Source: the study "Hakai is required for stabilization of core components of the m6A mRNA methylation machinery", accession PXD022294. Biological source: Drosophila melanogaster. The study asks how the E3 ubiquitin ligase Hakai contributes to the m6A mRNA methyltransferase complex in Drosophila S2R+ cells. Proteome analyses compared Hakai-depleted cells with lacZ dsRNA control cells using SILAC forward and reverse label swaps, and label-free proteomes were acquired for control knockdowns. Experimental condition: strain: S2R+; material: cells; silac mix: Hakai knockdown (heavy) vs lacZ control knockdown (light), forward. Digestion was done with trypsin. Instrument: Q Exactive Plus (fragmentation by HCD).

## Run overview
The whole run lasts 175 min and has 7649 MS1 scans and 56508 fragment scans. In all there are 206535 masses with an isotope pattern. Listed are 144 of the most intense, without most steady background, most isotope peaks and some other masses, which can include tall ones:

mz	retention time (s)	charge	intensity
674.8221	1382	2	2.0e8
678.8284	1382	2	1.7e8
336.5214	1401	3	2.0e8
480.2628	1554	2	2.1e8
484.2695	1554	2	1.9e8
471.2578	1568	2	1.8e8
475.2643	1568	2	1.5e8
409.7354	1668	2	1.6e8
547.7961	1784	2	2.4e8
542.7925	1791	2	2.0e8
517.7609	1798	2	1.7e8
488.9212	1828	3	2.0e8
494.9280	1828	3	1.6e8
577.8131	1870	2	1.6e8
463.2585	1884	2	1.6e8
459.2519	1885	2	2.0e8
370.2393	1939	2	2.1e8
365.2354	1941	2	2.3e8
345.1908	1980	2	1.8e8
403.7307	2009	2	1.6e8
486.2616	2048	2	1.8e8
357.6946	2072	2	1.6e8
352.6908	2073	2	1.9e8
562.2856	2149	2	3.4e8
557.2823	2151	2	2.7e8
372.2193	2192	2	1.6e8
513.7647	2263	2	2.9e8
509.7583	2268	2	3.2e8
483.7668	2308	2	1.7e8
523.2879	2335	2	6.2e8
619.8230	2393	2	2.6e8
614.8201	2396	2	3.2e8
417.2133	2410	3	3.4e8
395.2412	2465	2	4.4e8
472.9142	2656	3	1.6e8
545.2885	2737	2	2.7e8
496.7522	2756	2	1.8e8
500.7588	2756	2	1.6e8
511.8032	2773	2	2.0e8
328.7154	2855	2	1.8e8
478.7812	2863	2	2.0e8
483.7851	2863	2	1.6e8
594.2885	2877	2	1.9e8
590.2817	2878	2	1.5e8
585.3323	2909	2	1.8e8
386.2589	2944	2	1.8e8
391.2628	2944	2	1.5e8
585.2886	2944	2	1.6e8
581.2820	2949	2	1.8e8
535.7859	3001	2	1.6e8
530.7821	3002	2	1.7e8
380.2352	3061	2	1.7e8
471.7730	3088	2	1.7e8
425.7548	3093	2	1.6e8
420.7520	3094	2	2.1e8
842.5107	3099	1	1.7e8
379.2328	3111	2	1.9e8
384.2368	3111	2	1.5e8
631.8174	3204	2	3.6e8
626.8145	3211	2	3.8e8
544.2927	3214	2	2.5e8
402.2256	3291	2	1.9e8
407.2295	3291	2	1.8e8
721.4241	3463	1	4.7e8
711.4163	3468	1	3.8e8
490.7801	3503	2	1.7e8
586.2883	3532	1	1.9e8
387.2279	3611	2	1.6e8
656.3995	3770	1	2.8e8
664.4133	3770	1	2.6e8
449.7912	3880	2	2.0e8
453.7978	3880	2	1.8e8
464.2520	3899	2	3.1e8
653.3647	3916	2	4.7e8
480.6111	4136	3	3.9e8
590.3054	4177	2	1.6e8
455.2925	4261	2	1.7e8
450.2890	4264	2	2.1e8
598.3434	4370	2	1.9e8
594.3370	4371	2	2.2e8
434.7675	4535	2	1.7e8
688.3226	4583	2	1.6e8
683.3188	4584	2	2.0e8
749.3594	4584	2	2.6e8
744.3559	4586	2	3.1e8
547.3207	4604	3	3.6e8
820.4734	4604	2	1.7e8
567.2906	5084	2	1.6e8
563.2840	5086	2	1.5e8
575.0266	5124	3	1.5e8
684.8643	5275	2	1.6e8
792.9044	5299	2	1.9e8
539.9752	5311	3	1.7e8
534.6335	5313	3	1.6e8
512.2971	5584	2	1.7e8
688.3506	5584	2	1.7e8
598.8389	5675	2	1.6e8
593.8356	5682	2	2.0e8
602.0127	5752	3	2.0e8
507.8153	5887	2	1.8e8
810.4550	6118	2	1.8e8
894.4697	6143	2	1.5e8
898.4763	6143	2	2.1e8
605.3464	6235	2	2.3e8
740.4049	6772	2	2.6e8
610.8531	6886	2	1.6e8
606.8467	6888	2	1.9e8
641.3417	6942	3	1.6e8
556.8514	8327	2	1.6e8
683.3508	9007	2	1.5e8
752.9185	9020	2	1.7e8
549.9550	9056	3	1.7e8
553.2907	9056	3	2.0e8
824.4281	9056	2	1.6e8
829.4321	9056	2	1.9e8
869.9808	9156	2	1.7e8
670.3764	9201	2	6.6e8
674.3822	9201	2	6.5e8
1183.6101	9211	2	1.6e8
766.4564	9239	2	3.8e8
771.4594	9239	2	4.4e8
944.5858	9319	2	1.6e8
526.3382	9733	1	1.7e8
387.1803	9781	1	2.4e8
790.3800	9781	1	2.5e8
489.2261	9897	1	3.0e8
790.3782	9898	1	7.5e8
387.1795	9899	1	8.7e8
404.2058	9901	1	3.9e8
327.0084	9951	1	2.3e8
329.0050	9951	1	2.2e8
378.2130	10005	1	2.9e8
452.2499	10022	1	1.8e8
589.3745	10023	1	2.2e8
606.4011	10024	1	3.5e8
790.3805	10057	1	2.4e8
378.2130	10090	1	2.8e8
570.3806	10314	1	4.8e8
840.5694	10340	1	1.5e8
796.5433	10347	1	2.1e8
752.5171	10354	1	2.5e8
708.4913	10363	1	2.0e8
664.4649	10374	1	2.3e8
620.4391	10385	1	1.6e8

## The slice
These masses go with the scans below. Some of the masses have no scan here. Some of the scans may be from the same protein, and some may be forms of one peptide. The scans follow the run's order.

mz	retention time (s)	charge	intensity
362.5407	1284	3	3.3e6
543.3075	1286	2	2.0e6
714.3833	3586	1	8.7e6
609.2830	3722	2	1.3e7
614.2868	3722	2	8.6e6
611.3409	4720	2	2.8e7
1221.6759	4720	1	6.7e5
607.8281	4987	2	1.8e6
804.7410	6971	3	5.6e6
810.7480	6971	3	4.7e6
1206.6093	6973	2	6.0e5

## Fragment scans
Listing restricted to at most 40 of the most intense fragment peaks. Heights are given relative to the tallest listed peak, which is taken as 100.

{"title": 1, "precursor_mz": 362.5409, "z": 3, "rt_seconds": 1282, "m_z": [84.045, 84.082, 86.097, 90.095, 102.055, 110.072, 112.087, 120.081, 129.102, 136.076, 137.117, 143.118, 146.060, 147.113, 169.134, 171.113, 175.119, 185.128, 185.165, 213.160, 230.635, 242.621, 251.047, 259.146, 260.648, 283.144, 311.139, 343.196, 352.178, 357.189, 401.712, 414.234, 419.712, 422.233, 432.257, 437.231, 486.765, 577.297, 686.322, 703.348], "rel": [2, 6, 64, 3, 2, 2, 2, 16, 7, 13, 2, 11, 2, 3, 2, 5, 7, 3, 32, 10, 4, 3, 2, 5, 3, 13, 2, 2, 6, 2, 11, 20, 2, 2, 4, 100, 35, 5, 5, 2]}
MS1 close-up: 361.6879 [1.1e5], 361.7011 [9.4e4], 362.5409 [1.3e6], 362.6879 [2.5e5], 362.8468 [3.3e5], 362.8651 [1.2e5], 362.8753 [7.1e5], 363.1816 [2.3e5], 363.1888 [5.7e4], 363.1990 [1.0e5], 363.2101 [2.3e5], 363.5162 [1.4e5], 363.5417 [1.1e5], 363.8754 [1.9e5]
Best match: IVAVGEGRER (confident, 99%)
Marked peaks:
84.05	Imm-E-H2O
86.10	Imm-L/I
102.06	Imm-E
112.09	Imm-R-NH3
143.12	int VA-CO
171.11	int VA
175.12	y1
185.17	a2
213.16	b2
230.64	y3^2
259.15	y4^2
352.18	y6^2
401.71	y7^2
437.23	y8^2
486.77	y9^2
686.32	y6-NH3
703.35	y6

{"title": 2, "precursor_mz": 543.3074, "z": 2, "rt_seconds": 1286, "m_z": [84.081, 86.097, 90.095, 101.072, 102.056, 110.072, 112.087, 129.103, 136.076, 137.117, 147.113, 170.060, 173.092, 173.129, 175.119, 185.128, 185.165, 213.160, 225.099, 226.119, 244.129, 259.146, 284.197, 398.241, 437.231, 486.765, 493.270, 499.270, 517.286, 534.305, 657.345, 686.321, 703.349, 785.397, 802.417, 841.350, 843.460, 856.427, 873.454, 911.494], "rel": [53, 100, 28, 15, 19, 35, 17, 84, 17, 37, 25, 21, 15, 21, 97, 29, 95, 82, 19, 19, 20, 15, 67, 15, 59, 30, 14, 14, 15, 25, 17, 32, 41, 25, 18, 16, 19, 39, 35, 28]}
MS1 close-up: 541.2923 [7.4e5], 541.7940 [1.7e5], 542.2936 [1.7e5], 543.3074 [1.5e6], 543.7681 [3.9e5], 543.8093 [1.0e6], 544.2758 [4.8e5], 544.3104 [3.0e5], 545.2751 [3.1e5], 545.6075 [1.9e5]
Same neutral mass as scan 1, in a different charge state and at about the same time. The peaks in common include that scan's b2, y1, y6, y8^2 and y9^2.
Best match: IVAVGEGRER (confident, 99%)
Marked peaks:
86.10	Imm-L/I
102.06	Imm-E
112.09	Imm-R-NH3
175.12	y1
185.17	a2
213.16	b2
284.20	b3
437.23	y8^2
486.77	y9^2
499.27	y4-H2O
517.29	y4
534.31	parent-H2O^2
686.32	y6-NH3
703.35	y6
785.40	y7-NH3
802.42	y7
856.43	y8-NH3
873.45	y8
911.49	b9

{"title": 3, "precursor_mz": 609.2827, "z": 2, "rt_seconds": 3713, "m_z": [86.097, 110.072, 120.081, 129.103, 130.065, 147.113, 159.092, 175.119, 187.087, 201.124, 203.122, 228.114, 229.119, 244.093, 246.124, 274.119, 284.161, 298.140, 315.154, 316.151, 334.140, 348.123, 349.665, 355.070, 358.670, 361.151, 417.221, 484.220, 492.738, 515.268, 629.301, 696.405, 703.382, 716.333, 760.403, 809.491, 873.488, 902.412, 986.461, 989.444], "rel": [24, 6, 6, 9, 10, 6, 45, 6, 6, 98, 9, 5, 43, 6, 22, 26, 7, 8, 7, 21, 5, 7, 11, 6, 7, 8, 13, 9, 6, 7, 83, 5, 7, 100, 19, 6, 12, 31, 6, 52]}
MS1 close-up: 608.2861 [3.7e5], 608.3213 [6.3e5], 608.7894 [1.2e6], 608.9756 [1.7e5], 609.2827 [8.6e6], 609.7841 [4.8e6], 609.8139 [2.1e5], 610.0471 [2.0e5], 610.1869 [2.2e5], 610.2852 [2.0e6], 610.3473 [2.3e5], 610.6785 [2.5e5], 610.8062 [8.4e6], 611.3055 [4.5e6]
Best match: DISWSPDNQR (confident, 99%)
Marked peaks:
86.10	Imm-L/I
159.09	Imm-W
175.12	y1
201.12	a2
229.12	b2
246.12	int SW-CO
274.12	int SW
298.14	b3-H2O
315.15	y5^2
316.15	b3
349.67	y6-H2O^2
358.67	y6^2
361.15	int SWS
417.22	y3
484.22	b4-H2O
629.30	y5
716.33	y6
902.41	y7
989.44	y8

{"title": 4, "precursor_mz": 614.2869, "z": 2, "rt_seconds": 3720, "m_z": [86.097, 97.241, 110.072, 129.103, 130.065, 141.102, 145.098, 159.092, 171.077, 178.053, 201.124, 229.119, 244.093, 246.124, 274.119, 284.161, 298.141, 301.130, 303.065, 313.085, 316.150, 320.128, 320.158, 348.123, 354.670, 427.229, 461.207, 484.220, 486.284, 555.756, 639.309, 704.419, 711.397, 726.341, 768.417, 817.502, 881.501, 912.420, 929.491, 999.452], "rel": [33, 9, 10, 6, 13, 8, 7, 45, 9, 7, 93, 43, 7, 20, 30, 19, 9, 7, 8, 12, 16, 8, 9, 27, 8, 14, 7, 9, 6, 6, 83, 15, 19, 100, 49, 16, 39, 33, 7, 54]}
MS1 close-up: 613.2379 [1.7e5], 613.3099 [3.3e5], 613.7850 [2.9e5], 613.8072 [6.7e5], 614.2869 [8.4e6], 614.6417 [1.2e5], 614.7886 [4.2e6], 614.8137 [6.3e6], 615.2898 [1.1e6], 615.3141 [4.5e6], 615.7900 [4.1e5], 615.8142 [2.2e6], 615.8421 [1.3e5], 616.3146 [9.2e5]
Relative to scan 3, the neutral mass is about 10.01 Da heavier. Shared peaks include scan 3's b2 and b3. Moved by the same mass, divided by the ion's charge: that scan's y3 to 427.23, y5 to 639.31, y5^2 to 320.16, y6 to 726.34, y7 to 912.42.
Best match: DISWSPDNQR(+10.01) (confident, 99%)
Marked peaks:
86.10	Imm-L/I
159.09	Imm-W
201.12	a2
229.12	b2
246.12	int SW-CO
274.12	int SW
298.14	b3-H2O
316.15	b3
320.16	y5^2
354.67	y6-H2O^2
427.23	y3
484.22	b4-H2O
639.31	y5
726.34	y6
912.42	y7
999.45	y8

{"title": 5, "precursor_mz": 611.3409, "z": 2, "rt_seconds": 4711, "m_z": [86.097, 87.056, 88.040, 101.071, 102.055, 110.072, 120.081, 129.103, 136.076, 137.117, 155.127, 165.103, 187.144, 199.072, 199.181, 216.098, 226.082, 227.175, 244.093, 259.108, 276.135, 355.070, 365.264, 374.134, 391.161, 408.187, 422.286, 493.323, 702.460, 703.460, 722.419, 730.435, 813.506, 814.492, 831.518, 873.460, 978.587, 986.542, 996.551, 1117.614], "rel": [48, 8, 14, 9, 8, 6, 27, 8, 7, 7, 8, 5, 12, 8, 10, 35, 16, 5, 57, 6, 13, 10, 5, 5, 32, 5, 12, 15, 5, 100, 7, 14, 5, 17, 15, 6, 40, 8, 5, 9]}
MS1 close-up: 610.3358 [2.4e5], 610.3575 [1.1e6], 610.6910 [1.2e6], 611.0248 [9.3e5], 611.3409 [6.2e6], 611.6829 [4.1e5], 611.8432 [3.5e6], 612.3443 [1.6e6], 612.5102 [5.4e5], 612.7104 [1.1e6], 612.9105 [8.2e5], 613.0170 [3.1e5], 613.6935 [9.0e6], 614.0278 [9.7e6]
Best match: NEFQPIAGPIK(+8.01) (confident, 99%)
Marked peaks:
86.10	Imm-L/I
87.06	a1
101.07	Imm-Q
102.06	Imm-E
120.08	Imm-F
137.12	y1-H2O
155.13	y1
216.10	a2
226.08	b2-H2O
244.09	b2
276.14	int FQ
365.26	y3
374.13	b3-NH3
391.16	b3
422.29	y4
493.32	y5
703.46	y7
814.49	y8-NH3
831.52	y8
978.59	y9

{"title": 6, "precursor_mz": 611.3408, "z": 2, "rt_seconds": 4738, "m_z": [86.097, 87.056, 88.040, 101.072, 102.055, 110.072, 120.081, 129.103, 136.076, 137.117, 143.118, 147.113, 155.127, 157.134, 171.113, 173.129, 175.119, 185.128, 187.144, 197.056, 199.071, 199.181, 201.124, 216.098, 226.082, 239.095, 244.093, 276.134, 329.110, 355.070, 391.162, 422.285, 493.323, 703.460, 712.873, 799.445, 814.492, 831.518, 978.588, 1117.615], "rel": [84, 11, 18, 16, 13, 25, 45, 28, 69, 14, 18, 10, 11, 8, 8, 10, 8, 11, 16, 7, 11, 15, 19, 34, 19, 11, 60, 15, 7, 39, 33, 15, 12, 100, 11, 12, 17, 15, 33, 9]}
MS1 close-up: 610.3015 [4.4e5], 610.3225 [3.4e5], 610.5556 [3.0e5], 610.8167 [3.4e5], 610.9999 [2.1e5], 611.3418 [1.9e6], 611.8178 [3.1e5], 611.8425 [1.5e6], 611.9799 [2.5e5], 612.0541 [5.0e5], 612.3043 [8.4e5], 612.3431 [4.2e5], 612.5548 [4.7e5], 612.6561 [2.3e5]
Same precursor as scan 5 and at about the same time. Recurring here: that scan's b2, b3, y1, y4, y5, y7, y8 and y9.
Best match: NEFQPIAGPIK(+8.01) (confident, 99%)
Marked peaks:
86.10	Imm-L/I
87.06	a1
101.07	Imm-Q
102.06	Imm-E
120.08	Imm-F
137.12	y1-H2O
155.13	y1
157.13	int IA-CO
185.13	int IA
216.10	a2
226.08	b2-H2O
244.09	b2
276.13	int FQ
391.16	b3
422.29	y4
493.32	y5
703.46	y7
814.49	y8-NH3
831.52	y8
978.59	y9

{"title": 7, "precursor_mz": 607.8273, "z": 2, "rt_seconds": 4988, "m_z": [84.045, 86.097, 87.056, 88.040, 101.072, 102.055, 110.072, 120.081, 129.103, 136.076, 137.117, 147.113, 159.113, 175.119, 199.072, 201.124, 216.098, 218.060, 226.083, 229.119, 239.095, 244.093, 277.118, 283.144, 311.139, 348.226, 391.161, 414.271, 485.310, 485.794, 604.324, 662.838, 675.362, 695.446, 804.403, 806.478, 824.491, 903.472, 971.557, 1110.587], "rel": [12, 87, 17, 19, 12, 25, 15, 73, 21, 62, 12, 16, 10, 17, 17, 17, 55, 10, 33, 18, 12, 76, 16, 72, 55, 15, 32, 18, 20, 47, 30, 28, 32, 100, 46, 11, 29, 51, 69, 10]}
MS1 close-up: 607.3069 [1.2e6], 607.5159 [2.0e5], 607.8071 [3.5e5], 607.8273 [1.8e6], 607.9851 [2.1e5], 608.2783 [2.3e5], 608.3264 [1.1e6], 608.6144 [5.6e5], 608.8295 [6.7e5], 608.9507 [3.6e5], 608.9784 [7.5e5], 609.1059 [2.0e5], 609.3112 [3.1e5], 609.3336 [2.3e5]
Compared with scan 6, this peptide measures about 7.03 Da lighter. Shared peaks include that scan's b2 and b3. Shifted by that mass: scan 6's y8 to 824.49, y9 to 971.56.
Best match: NEFQ(+0.98)PIAGPIK (confident, 99%)
Marked peaks:
84.05	Imm-E-H2O
86.10	Imm-L/I
87.06	a1
102.06	Imm-E
120.08	Imm-F
129.10	y1-H2O
147.11	y1
216.10	a2
226.08	b2-H2O
244.09	b2
277.12	int EF
348.23	y7^2
391.16	b3
414.27	y4
485.31	y5
695.45	y7
824.49	y8
971.56	y9

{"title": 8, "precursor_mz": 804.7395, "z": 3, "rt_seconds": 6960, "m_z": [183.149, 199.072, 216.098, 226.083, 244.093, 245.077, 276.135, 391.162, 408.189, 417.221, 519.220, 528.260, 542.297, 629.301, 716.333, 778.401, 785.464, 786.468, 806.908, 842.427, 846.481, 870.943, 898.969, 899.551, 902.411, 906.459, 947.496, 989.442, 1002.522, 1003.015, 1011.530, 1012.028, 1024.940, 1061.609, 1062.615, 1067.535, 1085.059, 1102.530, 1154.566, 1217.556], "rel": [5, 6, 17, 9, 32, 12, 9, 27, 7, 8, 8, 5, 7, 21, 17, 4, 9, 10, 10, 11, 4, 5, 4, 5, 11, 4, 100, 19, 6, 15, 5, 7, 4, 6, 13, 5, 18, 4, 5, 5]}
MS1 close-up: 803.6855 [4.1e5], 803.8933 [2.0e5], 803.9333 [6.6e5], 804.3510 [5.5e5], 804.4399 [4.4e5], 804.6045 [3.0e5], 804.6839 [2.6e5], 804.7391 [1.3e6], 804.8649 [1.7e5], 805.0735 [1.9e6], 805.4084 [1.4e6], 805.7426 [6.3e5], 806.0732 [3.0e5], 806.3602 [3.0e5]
Compared with scan 3, the neutral mass is about 1194.65 Da heavier. Shared peaks include that scan's y3, y5, y6, y7 and y8.
Best match: NEFQPIAGPIKDISWSPDNQR (confident, 99%)
Marked peaks:
216.10	a2
226.08	b2-H2O
244.09	b2
276.14	int FQ
391.16	b3
417.22	y3
519.22	b4
629.30	y5
716.33	y6
778.40	y13^2
806.91	y14^2
842.43	y15^2
898.97	y16^2
902.41	y7
947.50	y17^2
989.44	y8
1002.52	y18-H2O^2
1003.02	y18-NH3^2
1011.53	y18^2
1012.03	y18^2 13C
1085.06	y19^2
1102.53	y9
1217.56	y10

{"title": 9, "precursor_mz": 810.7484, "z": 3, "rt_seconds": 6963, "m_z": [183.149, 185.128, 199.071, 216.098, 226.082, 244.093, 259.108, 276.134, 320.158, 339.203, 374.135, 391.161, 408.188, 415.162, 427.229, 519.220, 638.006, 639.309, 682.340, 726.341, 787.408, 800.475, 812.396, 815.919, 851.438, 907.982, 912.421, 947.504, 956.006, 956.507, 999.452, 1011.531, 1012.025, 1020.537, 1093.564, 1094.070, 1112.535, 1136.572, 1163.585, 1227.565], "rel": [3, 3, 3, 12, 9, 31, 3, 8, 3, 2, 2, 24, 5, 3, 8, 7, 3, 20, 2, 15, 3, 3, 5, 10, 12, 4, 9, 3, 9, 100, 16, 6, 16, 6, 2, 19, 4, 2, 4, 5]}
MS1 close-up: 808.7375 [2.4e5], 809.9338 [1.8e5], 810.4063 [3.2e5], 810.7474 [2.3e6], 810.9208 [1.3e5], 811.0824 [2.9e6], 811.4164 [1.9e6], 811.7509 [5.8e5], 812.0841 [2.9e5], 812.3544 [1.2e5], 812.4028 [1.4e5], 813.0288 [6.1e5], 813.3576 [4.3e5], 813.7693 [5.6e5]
Relative to scan 8, the neutral mass is about 18.03 Da heavier. The peaks in common include scan 8's b2, b3 and b4. Moved by the same mass, divided by the ion's charge: scan 8's y13^2 to 787.41, y14^2 to 815.92, y15^2 to 851.44, y16^2 to 907.98, y17^2 to 956.51.
Best match: NEFQPIAGPIK(+8.01)DISWSPDNQR(+10.01) (confident, 99%)
Marked peaks:
185.13	y1
216.10	a2
226.08	b2-H2O
244.09	b2
276.13	int FQ
320.16	y5^2
339.20	int QPI
374.14	b3-NH3
391.16	b3
427.23	y3
519.22	b4
639.31	y5
682.34	y11^2
726.34	y6
787.41	y13^2
815.92	y14^2
851.44	y15^2
907.98	y16^2
912.42	y7
947.50	y17-H2O^2
956.51	y17^2
999.45	y8
1011.53	y18-H2O^2
1012.03	y18-NH3^2
1020.54	y18^2
1094.07	y19^2
1112.54	y9
1227.57	y10

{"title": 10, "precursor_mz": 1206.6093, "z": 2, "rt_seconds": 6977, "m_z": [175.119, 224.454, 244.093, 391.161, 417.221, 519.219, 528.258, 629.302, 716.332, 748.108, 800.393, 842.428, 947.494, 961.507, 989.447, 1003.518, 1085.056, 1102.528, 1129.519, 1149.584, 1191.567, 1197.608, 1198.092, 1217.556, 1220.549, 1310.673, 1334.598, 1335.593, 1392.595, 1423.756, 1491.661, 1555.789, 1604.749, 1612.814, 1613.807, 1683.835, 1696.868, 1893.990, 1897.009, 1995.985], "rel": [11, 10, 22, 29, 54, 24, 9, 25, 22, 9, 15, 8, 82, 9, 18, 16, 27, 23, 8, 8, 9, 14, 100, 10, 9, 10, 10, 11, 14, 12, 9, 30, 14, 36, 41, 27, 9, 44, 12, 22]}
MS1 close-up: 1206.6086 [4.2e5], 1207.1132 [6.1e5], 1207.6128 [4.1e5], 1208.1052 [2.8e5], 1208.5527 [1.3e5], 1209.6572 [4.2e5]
Same neutral mass as scan 8, in a different charge state and at about the same time. Recurring here: scan 8's y5, y6, y8, y9, y10, y15^2, y17^2 and y19^2.
Best match: NEFQPIAGPIKDISWSPDNQR (confident, 99%)
Marked peaks:
175.12	y1
244.09	b2
391.16	b3
417.22	y3
519.22	b4
629.30	y5
716.33	y6
800.39	b7
842.43	y15^2
947.49	y17^2
989.45	y8
1085.06	y19^2
1102.53	y9
1149.58	y20^2
1197.61	parent-H2O^2
1198.09	parent-NH3^2
1217.56	y10
1310.67	b12
1423.76	b13
1555.79	y13
1612.81	y14
1613.81	y14 13C
1683.84	y15
1696.87	b15
1893.99	y17
1995.99	b18

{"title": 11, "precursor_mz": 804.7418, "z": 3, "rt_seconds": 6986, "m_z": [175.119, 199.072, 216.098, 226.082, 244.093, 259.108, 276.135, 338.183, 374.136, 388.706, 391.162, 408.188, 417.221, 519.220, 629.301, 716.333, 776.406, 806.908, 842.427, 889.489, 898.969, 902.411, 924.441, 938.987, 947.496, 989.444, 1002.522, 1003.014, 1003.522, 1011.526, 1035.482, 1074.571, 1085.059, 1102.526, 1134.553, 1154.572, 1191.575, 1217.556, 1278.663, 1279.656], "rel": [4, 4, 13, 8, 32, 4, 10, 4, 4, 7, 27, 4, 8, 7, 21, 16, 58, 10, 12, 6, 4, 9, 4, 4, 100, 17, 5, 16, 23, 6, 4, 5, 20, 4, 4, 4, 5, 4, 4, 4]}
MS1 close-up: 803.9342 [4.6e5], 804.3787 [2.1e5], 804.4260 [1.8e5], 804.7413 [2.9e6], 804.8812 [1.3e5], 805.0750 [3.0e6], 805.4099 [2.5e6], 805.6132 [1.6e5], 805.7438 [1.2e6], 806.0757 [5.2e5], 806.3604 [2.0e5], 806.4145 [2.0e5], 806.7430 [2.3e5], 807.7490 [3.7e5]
Same neutral mass as scan 10, at another charge and at about the same time. Recurring here: that scan's y5, y6, y8, y9, y10, y15^2, y17^2 and y19^2.
Best match: NEFQPIAGPIKDISWSPDNQR (confident, 99%)
Marked peaks:
175.12	y1
216.10	a2
226.08	b2-H2O
244.09	b2
276.14	int FQ
374.14	b3-NH3
391.16	b3
417.22	y3
519.22	b4
629.30	y5
716.33	y6
806.91	y14^2
842.43	y15^2
898.97	y16^2
902.41	y7
938.99	y17-NH3^2
947.50	y17^2
989.44	y8
1002.52	y18-H2O^2
1003.01	y18-NH3^2
1003.52	y18-NH3^2 13C
1011.53	y18^2
1085.06	y19^2
1102.53	y9
1217.56	y10

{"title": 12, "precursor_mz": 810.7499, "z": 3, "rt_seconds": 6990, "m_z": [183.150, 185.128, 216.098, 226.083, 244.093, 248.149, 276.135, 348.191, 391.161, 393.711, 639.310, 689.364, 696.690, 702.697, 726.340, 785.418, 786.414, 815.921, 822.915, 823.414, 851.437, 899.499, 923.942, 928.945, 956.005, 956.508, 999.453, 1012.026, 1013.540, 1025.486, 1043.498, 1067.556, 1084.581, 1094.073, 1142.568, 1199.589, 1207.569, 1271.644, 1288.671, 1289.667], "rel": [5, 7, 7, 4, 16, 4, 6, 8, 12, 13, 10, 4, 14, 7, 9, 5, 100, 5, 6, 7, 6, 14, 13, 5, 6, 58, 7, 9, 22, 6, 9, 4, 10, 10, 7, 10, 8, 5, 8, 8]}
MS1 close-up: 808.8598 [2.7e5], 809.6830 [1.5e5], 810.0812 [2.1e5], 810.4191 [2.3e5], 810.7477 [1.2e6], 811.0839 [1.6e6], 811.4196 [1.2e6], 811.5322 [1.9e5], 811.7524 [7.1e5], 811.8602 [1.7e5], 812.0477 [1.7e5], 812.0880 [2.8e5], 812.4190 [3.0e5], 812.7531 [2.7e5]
Same precursor as scan 9 and at about the same time. Shared peaks include scan 9's y1, y5, y6, y8, y14^2, y15^2, y17^2 and y19^2.
Best match: NEFQPIAGPIK(+8.01)DISWSPDNQR(+10.01) (confident, 99%)
Marked peaks:
185.13	y1
216.10	a2
226.08	b2-H2O
244.09	b2
391.16	b3
639.31	y5
726.34	y6
815.92	y14^2
851.44	y15^2
956.51	y17^2
999.45	y8
1012.03	y18-NH3^2
1067.56	b10
1094.07	y19^2

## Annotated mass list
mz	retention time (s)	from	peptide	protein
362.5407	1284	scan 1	IVAVGEGRER	flr
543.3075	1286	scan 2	IVAVGEGRER	flr
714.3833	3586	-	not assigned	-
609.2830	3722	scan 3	DISWSPDNQR	flr
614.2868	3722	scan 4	DISWSPDNQR(+10.01)	flr
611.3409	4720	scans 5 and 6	NEFQPIAGPIK(+8.01)	flr
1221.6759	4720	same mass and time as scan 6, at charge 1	NEFQPIAGPIK(+8.01)	flr
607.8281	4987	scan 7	NEFQ(+0.98)PIAGPIK	flr
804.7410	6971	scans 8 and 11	NEFQPIAGPIKDISWSPDNQR	flr
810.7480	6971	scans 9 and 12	NEFQPIAGPIK(+8.01)DISWSPDNQR(+10.01)	flr
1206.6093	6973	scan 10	NEFQPIAGPIKDISWSPDNQR	flr

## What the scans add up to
- Scans 1, 2, 3, 4, 5, 6, 7, 8, 9, 10, 11 and 12: 4 peptides of Actin-interacting protein 1 (flr, Q9VU68). These scans cover residues 102-132 of its 608 residues.